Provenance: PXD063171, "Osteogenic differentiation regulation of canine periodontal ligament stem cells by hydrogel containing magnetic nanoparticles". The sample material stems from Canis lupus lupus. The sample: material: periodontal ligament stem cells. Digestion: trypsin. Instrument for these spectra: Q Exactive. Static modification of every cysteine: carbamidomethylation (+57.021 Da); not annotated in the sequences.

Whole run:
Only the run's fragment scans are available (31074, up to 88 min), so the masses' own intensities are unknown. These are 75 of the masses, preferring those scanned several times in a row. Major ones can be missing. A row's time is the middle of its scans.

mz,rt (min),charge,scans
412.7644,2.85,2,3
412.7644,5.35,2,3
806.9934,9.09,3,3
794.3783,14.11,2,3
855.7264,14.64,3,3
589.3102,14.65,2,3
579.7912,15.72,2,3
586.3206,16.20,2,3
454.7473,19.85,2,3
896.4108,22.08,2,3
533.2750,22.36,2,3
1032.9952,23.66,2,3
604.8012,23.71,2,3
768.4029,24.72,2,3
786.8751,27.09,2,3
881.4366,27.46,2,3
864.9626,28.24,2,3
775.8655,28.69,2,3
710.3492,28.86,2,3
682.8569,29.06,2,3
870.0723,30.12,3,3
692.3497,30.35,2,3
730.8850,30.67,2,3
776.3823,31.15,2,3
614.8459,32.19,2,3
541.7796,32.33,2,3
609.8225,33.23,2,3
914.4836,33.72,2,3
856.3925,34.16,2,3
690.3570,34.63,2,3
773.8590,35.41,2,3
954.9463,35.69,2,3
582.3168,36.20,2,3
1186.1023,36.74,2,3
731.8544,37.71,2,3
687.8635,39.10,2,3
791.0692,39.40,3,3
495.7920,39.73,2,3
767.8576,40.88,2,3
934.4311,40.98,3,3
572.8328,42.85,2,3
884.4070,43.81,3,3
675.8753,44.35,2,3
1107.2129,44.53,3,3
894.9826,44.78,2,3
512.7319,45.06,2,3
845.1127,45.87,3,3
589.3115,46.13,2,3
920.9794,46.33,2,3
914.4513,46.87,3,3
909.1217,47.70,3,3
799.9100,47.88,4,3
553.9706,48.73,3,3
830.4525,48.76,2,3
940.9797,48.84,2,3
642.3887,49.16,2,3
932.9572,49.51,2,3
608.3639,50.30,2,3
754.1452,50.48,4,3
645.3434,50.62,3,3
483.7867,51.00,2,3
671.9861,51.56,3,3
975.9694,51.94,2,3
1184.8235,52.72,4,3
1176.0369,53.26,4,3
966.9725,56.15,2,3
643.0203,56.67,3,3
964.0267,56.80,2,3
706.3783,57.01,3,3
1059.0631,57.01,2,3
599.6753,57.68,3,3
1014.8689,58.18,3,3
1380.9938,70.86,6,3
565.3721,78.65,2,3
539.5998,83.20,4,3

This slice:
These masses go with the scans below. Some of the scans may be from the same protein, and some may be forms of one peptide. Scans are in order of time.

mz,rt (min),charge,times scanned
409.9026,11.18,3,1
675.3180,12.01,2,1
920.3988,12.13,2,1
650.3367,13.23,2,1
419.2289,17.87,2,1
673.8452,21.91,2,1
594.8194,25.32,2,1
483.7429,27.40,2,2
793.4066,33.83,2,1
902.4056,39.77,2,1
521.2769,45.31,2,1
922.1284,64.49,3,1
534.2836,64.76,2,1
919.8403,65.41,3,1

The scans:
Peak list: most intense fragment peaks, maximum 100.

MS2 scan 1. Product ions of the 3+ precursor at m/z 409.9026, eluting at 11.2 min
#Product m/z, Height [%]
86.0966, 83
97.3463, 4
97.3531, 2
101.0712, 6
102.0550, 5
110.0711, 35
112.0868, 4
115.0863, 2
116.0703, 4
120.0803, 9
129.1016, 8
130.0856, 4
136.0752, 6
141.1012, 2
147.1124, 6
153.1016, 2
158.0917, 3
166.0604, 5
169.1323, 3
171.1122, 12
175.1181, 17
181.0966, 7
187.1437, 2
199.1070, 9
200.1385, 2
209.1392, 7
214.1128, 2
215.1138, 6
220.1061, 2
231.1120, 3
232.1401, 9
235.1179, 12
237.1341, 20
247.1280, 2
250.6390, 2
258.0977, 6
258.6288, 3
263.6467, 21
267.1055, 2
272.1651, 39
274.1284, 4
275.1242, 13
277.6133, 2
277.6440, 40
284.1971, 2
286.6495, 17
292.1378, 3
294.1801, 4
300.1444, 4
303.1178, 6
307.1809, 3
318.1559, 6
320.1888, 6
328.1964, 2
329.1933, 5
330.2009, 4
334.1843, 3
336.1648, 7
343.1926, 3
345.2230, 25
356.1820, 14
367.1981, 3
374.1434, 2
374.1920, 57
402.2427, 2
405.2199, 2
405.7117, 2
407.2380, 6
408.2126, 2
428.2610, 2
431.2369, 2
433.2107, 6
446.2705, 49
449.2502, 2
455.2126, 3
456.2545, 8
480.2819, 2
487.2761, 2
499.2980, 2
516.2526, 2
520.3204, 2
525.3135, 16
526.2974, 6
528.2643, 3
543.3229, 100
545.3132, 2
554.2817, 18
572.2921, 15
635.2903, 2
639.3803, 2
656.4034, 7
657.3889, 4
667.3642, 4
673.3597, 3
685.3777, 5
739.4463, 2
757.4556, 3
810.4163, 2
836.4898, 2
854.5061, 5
Interpreted peaks:
y1 175.1181
y2 232.1401
y3 345.2230
y4 446.2705
y5 543.3229
y5^2 272.1651
y6 656.4034
y7 757.4556
y8 854.5061
b2 237.1341
b3 374.1920
b5 572.2921
b5^2 286.6495
b6 685.3777
b6^2 343.1926
y1-NH3 158.0917
y2-NH3 215.1138
y3-NH3 328.1964
y4-H2O 428.2610
y5-H2O 525.3135
y5-NH3 526.2974
y6-NH3 639.3803
y7-H2O 739.4463
y8-H2O 836.4898
y9-H2O^2 487.2761
b3-H2O 356.1820
b5-H2O 554.2817
b5-H2O^2 277.6440
b6-H2O 667.3642
b6-H2O^2 334.1843
a2 209.1392
internal LG 171.1122
internal PT-H2O 181.0966
internal PT 199.1070
internal HP 235.1179
internal HH-CO 247.1280
internal HH 275.1242
internal HPT-H2O 318.1559
internal HPT 336.1648
internal HPTL 449.2502
imm L/I 86.0966
imm H 110.0711
imm R-NH3 112.0868
Sequence: VHHPTLPTLGR
Probability: 99%

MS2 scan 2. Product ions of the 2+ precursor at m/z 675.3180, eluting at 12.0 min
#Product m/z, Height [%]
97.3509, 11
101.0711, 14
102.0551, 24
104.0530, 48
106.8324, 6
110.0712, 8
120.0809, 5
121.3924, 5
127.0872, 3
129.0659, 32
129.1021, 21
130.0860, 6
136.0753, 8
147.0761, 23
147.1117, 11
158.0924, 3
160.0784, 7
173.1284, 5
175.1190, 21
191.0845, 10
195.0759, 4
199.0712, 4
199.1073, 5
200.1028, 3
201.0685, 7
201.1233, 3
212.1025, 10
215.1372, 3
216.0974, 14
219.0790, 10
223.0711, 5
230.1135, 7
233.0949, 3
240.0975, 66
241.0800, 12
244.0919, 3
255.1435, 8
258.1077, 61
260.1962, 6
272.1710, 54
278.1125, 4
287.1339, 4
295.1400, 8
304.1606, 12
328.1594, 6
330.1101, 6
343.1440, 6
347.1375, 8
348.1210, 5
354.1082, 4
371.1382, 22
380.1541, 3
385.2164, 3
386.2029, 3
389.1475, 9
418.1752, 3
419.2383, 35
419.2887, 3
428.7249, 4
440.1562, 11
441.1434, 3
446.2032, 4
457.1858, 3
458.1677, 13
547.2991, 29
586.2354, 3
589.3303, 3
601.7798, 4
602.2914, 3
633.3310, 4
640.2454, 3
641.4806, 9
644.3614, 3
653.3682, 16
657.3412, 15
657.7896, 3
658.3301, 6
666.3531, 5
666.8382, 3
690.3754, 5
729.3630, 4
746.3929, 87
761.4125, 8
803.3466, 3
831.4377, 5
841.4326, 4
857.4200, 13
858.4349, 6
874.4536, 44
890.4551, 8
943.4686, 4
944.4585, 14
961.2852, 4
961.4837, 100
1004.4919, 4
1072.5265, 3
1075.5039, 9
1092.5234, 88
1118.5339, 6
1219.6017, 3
Interpreted peaks:
y1 175.1190
y2 272.1710
y3 419.2383
y4 547.2991
y6 746.3929
y7 874.4536
y8 961.4837
y9 1092.5234
b2 258.1077
b3 389.1475
y1-NH3 158.0924
y2-NH3 255.1435
y5-NH3 658.3301
y6-NH3 729.3630
y7-NH3 857.4200
y8-H2O 943.4686
y8-NH3 944.4585
y9-NH3 1075.5039
b2-H2O 240.0975
b2-NH3 241.0800
b3-H2O 371.1382
b4-H2O 458.1677
b5-H2O 586.2354
a1 102.0551
a2 230.1135
internal MS-CO 191.0845
internal QA 200.1028
internal MS-H2O 201.0685
internal SQ 216.0974
internal MS 219.0790
internal SQA 287.1339
internal QAQ 328.1594
internal QMS 347.1375
internal MSQA 418.1752
imm Q 101.0711
imm M 104.0530
imm F 120.0809
Sequence: EQMSQAQQFPR
Probability: 99%

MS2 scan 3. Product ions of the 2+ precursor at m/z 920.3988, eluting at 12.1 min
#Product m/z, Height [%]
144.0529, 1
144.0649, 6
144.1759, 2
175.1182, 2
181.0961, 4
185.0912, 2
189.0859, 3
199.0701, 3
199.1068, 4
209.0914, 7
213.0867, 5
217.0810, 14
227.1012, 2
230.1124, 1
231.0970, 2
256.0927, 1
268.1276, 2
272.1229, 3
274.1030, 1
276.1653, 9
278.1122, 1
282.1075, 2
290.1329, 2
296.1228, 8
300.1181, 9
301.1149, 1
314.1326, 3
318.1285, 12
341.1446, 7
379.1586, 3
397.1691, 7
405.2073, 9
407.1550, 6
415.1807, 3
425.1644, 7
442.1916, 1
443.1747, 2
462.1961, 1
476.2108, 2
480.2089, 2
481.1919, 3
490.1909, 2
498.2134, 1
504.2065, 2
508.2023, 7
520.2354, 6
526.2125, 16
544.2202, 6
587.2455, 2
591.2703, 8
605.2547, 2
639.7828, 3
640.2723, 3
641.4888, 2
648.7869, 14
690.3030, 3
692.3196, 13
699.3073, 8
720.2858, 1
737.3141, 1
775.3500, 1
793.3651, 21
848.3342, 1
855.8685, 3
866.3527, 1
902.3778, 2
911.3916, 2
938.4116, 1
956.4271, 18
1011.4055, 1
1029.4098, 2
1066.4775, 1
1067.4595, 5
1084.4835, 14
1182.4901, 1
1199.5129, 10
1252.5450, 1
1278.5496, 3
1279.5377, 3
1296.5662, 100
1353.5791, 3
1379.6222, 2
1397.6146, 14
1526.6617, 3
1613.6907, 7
Interpreted peaks:
y1 175.1182
y2 276.1653
y3 405.2073
y4 520.2354
y5 591.2703
y6 692.3196
y7 793.3651
y8 956.4271
y9 1084.4835
y10 1199.5129
y11 1296.5662
y11^2 648.7869
y12 1397.6146
y12^2 699.3073
y13 1526.6617
y14 1613.6907
y15^2 855.8685
b2 227.1012
b3 314.1326
b4 443.1747
b5 544.2202
y7-H2O 775.3500
y8-H2O 938.4116
y9-H2O 1066.4775
y9-NH3 1067.4595
y10-NH3 1182.4901
y11-H2O 1278.5496
y11-NH3 1279.5377
y11-H2O^2 639.7828
y11-NH3^2 640.2723
y12-H2O^2 690.3030
b2-H2O 209.0914
b3-H2O 296.1228
b4-H2O 425.1644
b5-H2O 526.2125
b8-H2O 866.3527
b9-H2O 1029.4098
a2 199.1068
a4 415.1807
prec-H2O^2 911.3916
internal PS 185.0912
internal SE-CO 189.0859
internal SE-H2O 199.0701
internal PD 213.0867
internal SE 217.0810
internal ET 231.0970
internal SET-H2O 300.1181
internal SET 318.1285
internal PDQ 341.1446
internal DQY 407.1550
internal TPDQ 442.1916
internal PDQY 504.2065
internal DQYT 508.2023
internal PDQYT 605.2547
Sequence: EPSETPDQYTTADETR
Probability: 99%

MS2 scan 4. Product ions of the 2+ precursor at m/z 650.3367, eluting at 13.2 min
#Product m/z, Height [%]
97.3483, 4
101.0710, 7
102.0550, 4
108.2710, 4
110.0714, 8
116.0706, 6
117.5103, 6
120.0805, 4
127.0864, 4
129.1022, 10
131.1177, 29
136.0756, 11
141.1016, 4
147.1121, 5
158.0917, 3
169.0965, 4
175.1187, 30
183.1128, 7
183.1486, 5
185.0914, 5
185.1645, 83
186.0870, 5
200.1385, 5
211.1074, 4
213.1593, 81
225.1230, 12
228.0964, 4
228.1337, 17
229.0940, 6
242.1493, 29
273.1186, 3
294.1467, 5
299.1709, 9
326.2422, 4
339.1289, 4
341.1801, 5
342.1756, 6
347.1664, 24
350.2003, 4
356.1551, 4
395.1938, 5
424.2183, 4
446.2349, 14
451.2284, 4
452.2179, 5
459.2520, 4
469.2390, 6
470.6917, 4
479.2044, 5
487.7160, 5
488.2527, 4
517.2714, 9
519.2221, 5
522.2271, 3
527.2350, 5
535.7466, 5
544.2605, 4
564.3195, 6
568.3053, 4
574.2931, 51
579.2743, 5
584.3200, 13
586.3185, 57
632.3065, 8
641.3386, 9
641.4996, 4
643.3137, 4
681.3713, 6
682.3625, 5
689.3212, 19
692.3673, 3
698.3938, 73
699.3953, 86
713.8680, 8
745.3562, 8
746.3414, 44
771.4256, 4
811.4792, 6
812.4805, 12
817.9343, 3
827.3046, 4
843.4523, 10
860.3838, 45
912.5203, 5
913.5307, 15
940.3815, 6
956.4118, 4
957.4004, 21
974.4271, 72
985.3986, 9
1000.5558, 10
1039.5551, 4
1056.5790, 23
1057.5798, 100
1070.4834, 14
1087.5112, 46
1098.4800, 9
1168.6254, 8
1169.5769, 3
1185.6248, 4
Interpreted peaks:
y1 175.1187
y3 347.1664
y4 446.2349
y5 517.2714
y6 574.2931
y7 689.3212
y8 746.3414
y9 860.3838
y10 974.4271
y10^2 487.7160
y11 1087.5112
y11^2 544.2605
b2 213.1593
b3 326.2422
y1-NH3 158.0917
y2-NH3 273.1186
y10-H2O 956.4118
y10-NH3 957.4004
y10-NH3^2 479.2044
y11-NH3 1070.4834
y11-NH3^2 535.7466
a2 185.1645
internal IN-CO 200.1385
internal IN 228.1337
internal NN 229.0940
internal INN 342.1756
Sequence: LVINNGN[+0.9840]GAVGDR
Probability: 99%

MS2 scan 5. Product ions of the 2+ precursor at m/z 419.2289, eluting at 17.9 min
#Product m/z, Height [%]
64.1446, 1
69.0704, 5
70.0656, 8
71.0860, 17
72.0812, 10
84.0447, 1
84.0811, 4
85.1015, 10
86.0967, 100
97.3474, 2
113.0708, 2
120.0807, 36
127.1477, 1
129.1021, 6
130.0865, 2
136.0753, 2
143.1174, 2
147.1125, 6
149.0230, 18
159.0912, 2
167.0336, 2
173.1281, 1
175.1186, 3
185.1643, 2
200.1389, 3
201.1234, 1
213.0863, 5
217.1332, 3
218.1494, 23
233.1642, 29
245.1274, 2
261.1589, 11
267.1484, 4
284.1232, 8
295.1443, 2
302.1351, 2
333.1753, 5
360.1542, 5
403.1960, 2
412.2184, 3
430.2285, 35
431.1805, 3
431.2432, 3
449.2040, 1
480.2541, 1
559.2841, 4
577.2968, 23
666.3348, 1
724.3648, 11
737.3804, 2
Interpreted peaks:
y1 147.1125
y2 218.1494
y3 333.1753
y4 430.2285
y5 577.2968
y6 724.3648
b2 261.1589
y1-H2O 129.1021
y1-NH3 130.0865
y2-H2O 200.1389
y2-NH3 201.1234
y4-H2O 412.2184
y5-H2O 559.2841
a2 233.1642
internal PD 213.0863
internal FP-CO 217.1332
internal FP 245.1274
internal FF-CO 267.1484
internal PDA 284.1232
internal FF 295.1443
internal FPD 360.1542
imm P 70.0656
imm K-NH3 84.0811
imm L/I 86.0967
imm F 120.0807
Sequence: IFFPDAK
Probability: 99%

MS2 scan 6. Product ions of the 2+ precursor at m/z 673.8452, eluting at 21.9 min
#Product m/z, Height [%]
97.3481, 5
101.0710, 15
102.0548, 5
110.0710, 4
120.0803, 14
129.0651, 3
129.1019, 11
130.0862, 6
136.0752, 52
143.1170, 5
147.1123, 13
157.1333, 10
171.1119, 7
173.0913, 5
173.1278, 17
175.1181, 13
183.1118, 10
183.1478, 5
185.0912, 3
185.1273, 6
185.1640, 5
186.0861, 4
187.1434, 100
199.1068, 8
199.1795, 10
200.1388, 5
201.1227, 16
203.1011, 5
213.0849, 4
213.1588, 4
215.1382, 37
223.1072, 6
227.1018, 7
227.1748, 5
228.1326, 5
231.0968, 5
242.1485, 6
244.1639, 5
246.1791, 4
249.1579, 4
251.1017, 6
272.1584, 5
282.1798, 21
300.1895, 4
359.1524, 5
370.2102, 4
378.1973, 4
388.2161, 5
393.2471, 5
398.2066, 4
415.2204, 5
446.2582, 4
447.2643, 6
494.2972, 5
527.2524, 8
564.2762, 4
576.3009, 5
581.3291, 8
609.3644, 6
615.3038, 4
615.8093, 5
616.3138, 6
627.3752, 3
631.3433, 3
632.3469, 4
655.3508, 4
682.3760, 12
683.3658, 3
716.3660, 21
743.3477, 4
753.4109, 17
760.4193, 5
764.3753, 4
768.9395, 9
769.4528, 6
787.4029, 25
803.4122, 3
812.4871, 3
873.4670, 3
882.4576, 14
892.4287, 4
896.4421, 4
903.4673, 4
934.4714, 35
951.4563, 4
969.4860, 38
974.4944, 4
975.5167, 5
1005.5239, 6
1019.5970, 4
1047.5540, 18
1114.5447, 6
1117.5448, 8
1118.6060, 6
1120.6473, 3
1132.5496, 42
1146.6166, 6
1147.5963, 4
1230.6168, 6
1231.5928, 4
Interpreted peaks:
y1 147.1123
y2 246.1791
y3 393.2471
y4 494.2972
y5 581.3291
y6 682.3760
y7 753.4109
y8 882.4576
y9 969.4860
y10 1132.5496
b2 215.1382
b3 378.1973
y1-H2O 129.1019
y1-NH3 130.0862
y10-H2O 1114.5447
a2 187.1434
internal AT 173.0913
internal YS-CO 223.1072
internal YS 251.1017
imm E 102.0548
imm F 120.0803
imm Y 136.0752
Sequence: TLYSEATSTFVK
Probability: 99%
Likely also present: VTVLFAGQNIER (2+), giving y1 175.1181, b2 201.1227, b3 300.1895, y6 716.3660, y7 787.4029, y8 934.4714, y9 1047.5540, y10 1146.6166

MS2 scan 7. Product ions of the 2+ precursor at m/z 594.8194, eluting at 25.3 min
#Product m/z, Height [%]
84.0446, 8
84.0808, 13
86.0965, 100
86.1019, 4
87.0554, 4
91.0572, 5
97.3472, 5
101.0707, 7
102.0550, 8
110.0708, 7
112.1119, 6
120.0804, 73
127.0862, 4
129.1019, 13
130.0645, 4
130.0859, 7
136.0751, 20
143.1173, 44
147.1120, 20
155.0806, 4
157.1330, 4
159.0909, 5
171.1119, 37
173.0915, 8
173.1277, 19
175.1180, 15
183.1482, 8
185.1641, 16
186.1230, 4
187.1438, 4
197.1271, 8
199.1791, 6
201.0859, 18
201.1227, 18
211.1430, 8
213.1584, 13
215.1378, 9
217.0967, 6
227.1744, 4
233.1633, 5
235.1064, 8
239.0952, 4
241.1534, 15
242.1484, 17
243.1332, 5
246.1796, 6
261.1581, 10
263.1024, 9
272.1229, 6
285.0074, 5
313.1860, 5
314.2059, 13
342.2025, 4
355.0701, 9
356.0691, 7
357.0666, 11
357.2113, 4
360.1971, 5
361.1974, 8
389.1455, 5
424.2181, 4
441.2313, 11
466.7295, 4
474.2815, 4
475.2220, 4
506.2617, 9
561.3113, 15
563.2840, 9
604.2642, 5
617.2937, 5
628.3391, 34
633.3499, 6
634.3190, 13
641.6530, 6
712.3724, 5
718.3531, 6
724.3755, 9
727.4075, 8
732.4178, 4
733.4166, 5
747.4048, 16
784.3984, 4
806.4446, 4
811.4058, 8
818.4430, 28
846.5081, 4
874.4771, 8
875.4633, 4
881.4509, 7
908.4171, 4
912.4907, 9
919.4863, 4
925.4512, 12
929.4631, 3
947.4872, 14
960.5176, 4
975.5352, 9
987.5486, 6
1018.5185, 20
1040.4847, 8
Interpreted peaks:
y1 147.1120
y2 246.1796
y4 506.2617
y5 634.3190
y6 747.4048
y7 818.4430
y8 947.4872
y9 1018.5185
b2 171.1119
b3 242.1484
y1-H2O 129.1019
y1-NH3 130.0859
y3-H2O 357.2113
y5-NH3 617.2937
y8-H2O 929.4631
b5-H2O 424.2181
a2 143.1173
internal AEA 272.1229
internal ALQ 313.1860
internal QME 389.1455
imm E-H2O 84.0446
imm K-NH3 84.0808
imm L/I 86.0965
imm Q 101.0707
imm E 102.0550
Sequence: GLAEALQMEVK
Probability: 99%

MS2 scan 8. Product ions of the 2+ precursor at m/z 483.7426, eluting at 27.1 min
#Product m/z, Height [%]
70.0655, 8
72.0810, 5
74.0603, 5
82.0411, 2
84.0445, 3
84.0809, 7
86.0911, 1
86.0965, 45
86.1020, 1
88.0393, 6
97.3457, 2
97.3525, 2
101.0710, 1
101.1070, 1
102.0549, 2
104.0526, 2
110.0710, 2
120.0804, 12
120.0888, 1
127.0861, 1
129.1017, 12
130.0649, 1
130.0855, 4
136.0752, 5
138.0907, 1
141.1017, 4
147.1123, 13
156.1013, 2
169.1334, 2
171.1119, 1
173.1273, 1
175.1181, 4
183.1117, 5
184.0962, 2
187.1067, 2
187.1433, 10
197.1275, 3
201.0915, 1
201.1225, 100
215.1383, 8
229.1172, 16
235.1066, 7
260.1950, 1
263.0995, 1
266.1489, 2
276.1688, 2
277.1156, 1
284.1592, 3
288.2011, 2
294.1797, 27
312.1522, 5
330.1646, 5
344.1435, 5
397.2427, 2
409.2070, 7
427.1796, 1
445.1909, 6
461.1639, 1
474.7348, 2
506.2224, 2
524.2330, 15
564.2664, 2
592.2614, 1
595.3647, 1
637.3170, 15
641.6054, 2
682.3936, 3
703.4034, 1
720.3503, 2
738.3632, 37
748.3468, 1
Interpreted peaks:
y1 147.1123
y2 294.1797
y3 409.2070
y4 524.2330
y5 637.3170
y6 738.3632
b2 229.1172
b3 330.1646
y1-H2O 129.1017
y1-NH3 130.0855
y2-H2O 276.1688
y4-H2O 506.2224
y6-H2O 720.3503
b3-H2O 312.1522
a1 88.0393
a2 201.1225
prec-H2O^2 474.7348
internal LT-CO 187.1433
internal LT-H2O 197.1275
internal LT 215.1383
internal DF-CO 235.1066
internal DF 263.0995
internal LDD 344.1435
internal TLDD 445.1909
imm T 74.0603
imm K-NH3 84.0809
imm L/I 86.0965
imm K 101.1070
imm F 120.0804
Sequence: DLTLDDFK
Probability: 99%

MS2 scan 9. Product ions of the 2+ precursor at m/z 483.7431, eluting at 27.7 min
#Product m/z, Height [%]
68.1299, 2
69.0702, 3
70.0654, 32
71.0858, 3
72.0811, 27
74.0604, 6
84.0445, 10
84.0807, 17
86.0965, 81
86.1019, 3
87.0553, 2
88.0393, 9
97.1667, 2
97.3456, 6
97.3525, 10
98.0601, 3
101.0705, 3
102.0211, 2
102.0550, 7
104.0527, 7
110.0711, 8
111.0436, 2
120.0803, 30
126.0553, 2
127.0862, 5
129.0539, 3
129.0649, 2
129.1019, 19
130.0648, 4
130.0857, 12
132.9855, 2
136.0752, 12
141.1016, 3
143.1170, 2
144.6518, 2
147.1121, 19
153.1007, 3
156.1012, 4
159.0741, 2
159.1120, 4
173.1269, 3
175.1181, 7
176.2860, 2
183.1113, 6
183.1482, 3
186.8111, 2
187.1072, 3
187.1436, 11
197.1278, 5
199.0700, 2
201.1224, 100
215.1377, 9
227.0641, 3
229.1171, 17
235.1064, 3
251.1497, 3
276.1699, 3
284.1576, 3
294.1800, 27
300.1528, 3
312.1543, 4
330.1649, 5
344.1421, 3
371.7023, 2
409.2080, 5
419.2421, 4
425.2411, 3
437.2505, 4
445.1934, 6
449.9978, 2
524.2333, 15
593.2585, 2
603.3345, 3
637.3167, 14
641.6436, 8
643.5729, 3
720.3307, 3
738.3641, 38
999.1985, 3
The same precursor as scan 8. The peaks in common include scan 8's b2, b3, y1, y2, y3, y4, y5 and y6.
Interpreted peaks:
y1 147.1121
y2 294.1800
y3 409.2080
y4 524.2333
y5 637.3167
y6 738.3641
b2 229.1171
b3 330.1649
y1-H2O 129.1019
y1-NH3 130.0857
y2-H2O 276.1699
b3-H2O 312.1543
b4-H2O 425.2411
a1 88.0393
a2 201.1224
internal LT-CO 187.1436
internal LT-H2O 197.1278
internal LT 215.1377
internal LDD 344.1421
internal TLDD 445.1934
imm T 74.0604
imm K-NH3 84.0807
imm L/I 86.0965
imm F 120.0803
Sequence: DLTLDDFK
Probability: 99%

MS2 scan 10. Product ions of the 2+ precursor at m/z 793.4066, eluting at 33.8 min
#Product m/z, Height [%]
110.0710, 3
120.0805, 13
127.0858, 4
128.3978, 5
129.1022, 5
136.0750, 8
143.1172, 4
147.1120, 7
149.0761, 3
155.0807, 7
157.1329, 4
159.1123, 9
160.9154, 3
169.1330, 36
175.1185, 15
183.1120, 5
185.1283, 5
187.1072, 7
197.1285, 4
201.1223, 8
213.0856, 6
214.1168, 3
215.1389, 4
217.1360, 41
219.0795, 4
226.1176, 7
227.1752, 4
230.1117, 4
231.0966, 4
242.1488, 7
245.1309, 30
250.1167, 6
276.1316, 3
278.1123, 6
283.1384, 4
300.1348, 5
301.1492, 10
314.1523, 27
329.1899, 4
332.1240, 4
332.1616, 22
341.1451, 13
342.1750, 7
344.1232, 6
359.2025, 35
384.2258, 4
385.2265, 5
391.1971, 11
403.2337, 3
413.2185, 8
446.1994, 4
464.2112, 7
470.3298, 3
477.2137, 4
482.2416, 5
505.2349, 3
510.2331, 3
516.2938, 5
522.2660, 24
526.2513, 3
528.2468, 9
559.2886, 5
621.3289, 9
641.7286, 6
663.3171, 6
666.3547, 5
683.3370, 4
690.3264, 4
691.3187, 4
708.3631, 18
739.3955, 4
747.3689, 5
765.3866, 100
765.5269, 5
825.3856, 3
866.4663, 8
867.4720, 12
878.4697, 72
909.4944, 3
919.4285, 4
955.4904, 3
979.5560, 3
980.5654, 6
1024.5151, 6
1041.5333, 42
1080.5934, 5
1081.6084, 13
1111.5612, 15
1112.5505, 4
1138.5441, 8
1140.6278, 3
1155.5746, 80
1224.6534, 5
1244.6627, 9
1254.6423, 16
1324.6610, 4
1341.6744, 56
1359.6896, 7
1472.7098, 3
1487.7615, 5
Interpreted peaks:
y1 175.1185
y3 359.2025
y4 522.2660
y5 621.3289
y6 708.3631
y7 765.3866
y8 878.4697
y9 1041.5333
y10 1155.5746
y11 1254.6423
y12 1341.6744
y13 1472.7098
b2 245.1309
b3 332.1616
b12 1324.6610
y3-NH3 342.1750
y4-NH3 505.2349
y7-H2O 747.3689
y9-NH3 1024.5151
y10-NH3 1138.5441
b3-H2O 314.1523
b4-H2O 413.2185
b5-NH3 528.2468
b6-H2O 690.3264
a2 217.1360
internal SV-CO 159.1123
internal SV 187.1072
internal VN 214.1168
internal MS 219.0795
internal NY-CO 250.1167
internal NY 278.1123
internal SVN-H2O 283.1384
internal SVN 301.1492
internal NYL 391.1971
internal SVNY 464.2112
imm Y 136.0750
Sequence: LMSVNYLGSVYPSR
Probability: 99%

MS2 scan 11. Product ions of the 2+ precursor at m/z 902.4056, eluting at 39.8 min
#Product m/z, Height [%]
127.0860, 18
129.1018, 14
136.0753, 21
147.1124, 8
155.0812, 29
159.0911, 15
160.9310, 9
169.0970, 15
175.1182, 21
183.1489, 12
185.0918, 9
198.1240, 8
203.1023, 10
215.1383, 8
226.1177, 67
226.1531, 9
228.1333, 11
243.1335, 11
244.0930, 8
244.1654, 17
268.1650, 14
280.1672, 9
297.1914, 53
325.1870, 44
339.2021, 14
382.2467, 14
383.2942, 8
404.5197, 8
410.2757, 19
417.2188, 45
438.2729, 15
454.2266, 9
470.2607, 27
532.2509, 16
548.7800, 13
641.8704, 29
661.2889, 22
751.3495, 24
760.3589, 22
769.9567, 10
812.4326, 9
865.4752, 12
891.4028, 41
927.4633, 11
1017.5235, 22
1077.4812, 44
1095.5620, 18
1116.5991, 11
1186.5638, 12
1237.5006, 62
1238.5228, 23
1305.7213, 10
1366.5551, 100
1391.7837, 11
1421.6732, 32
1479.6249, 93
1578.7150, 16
Interpreted peaks:
y1 175.1182
y5 417.2188
y6 532.2509
y7 661.2889
y8 760.3589
y9 891.4028
y10 1077.4812
y11 1237.5006
y12 1366.5551
y13 1479.6249
y14 1578.7150
b2 155.0812
b3 226.1177
b4 325.1870
b5 438.2729
a2 127.0860
a3 198.1240
a4 297.1914
a5 410.2757
internal PA 169.0970
internal IE-CO 215.1383
internal IE 243.1335
internal DAG 244.0930
internal PAV 268.1650
imm W 159.0911
Sequence: GPAVIECWMVEDAGGGR
Probability: 90%

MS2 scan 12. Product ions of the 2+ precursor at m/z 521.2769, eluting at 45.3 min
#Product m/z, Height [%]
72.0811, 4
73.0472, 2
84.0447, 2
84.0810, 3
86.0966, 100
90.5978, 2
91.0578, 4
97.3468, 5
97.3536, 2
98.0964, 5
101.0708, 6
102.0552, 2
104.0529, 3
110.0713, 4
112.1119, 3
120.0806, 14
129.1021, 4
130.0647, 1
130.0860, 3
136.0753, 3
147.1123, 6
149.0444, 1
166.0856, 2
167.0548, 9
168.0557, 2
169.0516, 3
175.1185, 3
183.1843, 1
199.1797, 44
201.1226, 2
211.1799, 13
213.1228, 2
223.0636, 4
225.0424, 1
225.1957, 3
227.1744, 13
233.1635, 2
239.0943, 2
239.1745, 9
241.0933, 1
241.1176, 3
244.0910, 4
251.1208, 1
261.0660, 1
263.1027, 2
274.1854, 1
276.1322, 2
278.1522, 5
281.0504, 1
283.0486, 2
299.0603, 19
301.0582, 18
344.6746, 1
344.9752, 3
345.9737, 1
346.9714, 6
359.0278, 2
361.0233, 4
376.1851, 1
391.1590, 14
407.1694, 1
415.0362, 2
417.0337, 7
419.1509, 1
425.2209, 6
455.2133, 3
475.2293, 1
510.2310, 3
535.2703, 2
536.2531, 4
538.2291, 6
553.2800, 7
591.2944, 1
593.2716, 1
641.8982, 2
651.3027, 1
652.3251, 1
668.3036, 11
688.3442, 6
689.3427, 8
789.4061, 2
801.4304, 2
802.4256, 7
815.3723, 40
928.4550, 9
Interpreted peaks:
y1 147.1123
y2 278.1522
y3 425.2209
y4 553.2800
y5 668.3036
y6 815.3723
y7 928.4550
b2 227.1744
y1-H2O 129.1021
y1-NH3 130.0860
y4-H2O 535.2703
y4-NH3 536.2531
a2 199.1797
internal DQ 244.0910
internal FD 263.1027
internal QF 276.1322
internal LFD 376.1851
internal FDQ 391.1590
internal FDQF 538.2291
imm Q-NH3 84.0447
imm K-NH3 84.0810
imm L/I 86.0966
imm Q 101.0708
imm M 104.0529
imm F 120.0806
Sequence: LLFDQFMK
Probability: 99%

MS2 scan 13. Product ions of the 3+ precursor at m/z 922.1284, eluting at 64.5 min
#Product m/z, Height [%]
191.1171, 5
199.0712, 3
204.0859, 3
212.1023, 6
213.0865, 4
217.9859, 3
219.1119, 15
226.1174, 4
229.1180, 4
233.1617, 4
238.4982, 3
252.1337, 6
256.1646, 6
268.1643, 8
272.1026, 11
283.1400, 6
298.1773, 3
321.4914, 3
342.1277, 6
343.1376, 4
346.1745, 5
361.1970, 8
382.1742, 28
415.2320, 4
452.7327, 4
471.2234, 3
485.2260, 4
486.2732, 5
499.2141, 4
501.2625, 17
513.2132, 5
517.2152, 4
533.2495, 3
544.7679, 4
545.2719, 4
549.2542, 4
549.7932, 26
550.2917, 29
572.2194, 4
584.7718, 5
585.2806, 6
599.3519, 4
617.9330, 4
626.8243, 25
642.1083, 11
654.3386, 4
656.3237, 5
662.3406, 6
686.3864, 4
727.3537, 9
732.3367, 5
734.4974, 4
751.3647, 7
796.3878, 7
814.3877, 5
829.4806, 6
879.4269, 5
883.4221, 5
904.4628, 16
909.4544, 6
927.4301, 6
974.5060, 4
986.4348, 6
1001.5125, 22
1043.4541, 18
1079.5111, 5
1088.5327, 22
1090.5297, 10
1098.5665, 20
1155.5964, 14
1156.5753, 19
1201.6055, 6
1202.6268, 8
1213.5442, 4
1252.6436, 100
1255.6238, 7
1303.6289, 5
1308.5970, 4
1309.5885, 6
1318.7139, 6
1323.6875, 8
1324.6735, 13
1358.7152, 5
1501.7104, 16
Interpreted peaks:
y2 361.1970
y7 904.4628
y7^2 452.7327
y8 1001.5125
y8^2 501.2625
y9 1098.5665
y9^2 549.7932
y10 1155.5964
y11 1252.6436
y11^2 626.8243
y12 1323.6875
y12^2 662.3406
b2 219.1119
b3 382.1742
b4 513.2132
b13-H2O 1308.5970
a2 191.1171
internal APG 226.1174
internal PGP 252.1337
internal PSI 298.1773
internal PFGL 415.2320
y9^2 M+1 550.2917
Sequence: FAYMPSISEAAASLAPGPPPFGLEWR picked at isotope +2
Probability: 90%

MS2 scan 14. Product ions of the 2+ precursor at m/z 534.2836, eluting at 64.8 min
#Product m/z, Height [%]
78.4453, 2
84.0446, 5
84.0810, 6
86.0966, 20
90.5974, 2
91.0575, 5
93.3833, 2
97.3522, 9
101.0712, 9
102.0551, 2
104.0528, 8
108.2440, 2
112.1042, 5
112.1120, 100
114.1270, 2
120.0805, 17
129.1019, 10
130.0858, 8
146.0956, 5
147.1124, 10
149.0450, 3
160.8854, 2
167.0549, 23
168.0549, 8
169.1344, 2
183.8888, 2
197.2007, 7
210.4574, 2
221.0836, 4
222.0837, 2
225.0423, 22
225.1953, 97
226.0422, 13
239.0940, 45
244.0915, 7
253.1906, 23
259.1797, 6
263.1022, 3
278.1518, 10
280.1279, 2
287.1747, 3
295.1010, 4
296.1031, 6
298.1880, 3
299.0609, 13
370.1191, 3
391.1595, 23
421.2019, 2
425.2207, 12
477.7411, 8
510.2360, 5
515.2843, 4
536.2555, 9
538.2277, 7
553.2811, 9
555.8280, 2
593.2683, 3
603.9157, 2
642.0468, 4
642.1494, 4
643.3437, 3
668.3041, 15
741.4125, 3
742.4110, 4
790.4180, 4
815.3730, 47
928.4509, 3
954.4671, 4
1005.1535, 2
Relative to scan 12, the neutral mass is about 26.01 Da heavier. Recurring here: that scan's y1, y2, y3, y4, y5, y6 and y7. Moved by the same mass: that scan's b2 to 253.1906.
Interpreted peaks:
y1 147.1124
y2 278.1518
y3 425.2207
y4 553.2811
y5 668.3041
y6 815.3730
y7 928.4509
b2 253.1906
b4 515.2843
b5 643.3437
b6 790.4180
y1-H2O 129.1019
y1-NH3 130.0858
y4-NH3 536.2555
a1 112.1120
a2 225.1953
internal DQ 244.0915
internal FD 263.1022
internal FDQ 391.1595
internal FDQF 538.2277
imm Q-NH3 84.0446
imm K-NH3 84.0810
imm L/I 86.0966
imm Q 101.0712
imm M 104.0528
imm F 120.0805
Sequence: [+26.0157]-LLFDQFMK
Probability: 75%

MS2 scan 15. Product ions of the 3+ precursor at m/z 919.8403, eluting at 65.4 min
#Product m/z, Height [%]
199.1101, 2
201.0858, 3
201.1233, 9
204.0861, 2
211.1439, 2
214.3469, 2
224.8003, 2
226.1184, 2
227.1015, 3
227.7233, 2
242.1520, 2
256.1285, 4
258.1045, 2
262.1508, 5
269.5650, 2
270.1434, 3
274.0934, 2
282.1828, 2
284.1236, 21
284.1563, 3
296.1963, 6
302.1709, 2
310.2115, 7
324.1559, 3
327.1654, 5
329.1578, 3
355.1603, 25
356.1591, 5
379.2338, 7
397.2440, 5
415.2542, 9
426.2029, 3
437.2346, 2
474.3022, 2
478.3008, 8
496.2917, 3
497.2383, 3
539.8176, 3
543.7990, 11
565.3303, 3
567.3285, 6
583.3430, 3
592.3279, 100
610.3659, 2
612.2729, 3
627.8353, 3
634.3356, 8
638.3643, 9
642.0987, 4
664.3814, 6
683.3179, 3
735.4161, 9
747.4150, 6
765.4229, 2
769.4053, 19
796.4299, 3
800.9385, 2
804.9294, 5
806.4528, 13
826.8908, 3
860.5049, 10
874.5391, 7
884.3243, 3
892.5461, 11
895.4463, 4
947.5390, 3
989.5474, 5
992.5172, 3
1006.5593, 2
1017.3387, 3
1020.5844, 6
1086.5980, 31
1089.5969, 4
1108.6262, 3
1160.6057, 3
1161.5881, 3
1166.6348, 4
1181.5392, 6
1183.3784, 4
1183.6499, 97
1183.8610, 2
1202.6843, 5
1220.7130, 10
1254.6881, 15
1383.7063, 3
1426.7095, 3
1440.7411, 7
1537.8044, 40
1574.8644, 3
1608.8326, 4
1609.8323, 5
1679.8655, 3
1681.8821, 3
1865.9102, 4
Interpreted peaks:
y2 262.1508
y4 474.3022
y5 634.3356
y6 747.4150
y7 860.5049
y8 989.5474
y9 1086.5980
y9^2 543.7990
y10 1183.6499
y10^2 592.3279
y11 1254.6881
y11^2 627.8353
y12 1383.7063
y13 1440.7411
y14 1537.8044
y14^2 769.4053
y15 1608.8326
y15^2 804.9294
y16 1679.8655
b2 201.1233
b4 415.2542
b6 583.3430
b9 892.5461
b12 1220.7130
b16 1574.8644
y10-NH3 1166.6348
b3-H2O 296.1963
b4-H2O 397.2440
b6-H2O 565.3303
b9-H2O 874.5391
b12-H2O 1202.6843
internal EA 201.0858
internal PL 211.1439
internal APG 226.1184
internal PE 227.1015
internal TPA 270.1434
internal APL 282.1828
internal PGE 284.1236
internal SLT 302.1709
internal PLV 310.2115
internal PPE 324.1559
internal WAA 329.1578
internal APGE 355.1603
internal PAPL 379.2338
internal PAPLV 478.3008
internal PLVW 496.2917
internal PLVWA 567.3285
internal PLVWAA 638.3643
internal PAPLVW 664.3814
y15 M+1 1609.8323
Sequence: ISLTPAPLVWAAPGEAPPELLCLVSR
Probability: 99%

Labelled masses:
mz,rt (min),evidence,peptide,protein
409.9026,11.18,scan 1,VHHPTLPTLGR,TAPBP
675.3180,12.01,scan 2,EQMSQAQQFPR,Acyl-coenzyme A thioesterase THEM4 (A0A8C0MVK3)
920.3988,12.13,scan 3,EPSETPDQYTTADETR,CD44
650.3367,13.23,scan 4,LVINNGN[+0.9840]GAVGDR,CD44
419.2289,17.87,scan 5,IFFPDAK,Acyl-coenzyme A thioesterase THEM4 (A0A8C0MVK3)
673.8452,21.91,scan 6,TLYSEATSTFVK,Acyl-coenzyme A thioesterase THEM4 (A0A8C0MVK3)
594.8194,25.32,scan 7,GLAEALQMEVK,KDSR
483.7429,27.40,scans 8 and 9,DLTLDDFK,PRDX3
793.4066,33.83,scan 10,LMSVNYLGSVYPSR,KDSR
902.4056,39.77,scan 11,GPAVIECWMVEDAGGGR,TAPBP
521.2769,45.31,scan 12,LLFDQFMK,Acyl-coenzyme A thioesterase THEM4 (A0A8C0MVK3)
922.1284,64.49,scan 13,FAYMPSISEAAASLAPGPPPFGLEWR picked at isotope +2,TAPBP
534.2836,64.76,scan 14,[+26.0157]-LLFDQFMK (uncertain),"Acyl-coenzyme A thioesterase THEM4 (A0A8C0MVK3), if the peptide is right"
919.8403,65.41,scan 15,ISLTPAPLVWAAPGEAPPELLCLVSR,TAPBP

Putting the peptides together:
- Scans 1, 11, 13 and 15: 4 peptides of Tapasin (TAPBP, Q5TJE4). These scans cover residues 21-37, 182-207, 294-319 and 384-394 of its 449 residues.
- Scans 2, 5, 6 and 12: 4 peptides of Acyl-coenzyme A thioesterase THEM4 (A0A8C0MVK3). These scans cover residues 162-169, 195-201, 205-215 and 323-334 of its 341 residues. Scan 14 may belong here too.
- Scans 3 and 4: 2 peptides of CD44 antigen (CD44, Q28284). These scans cover residues 296-308 and 330-345 of its 351 residues.
- Scans 7 and 10: 2 peptides of 3-ketodihydrosphingosine reductase (KDSR, A0A8C0N5W4). These scans cover residues 141-154 and 195-205 of its 338 residues.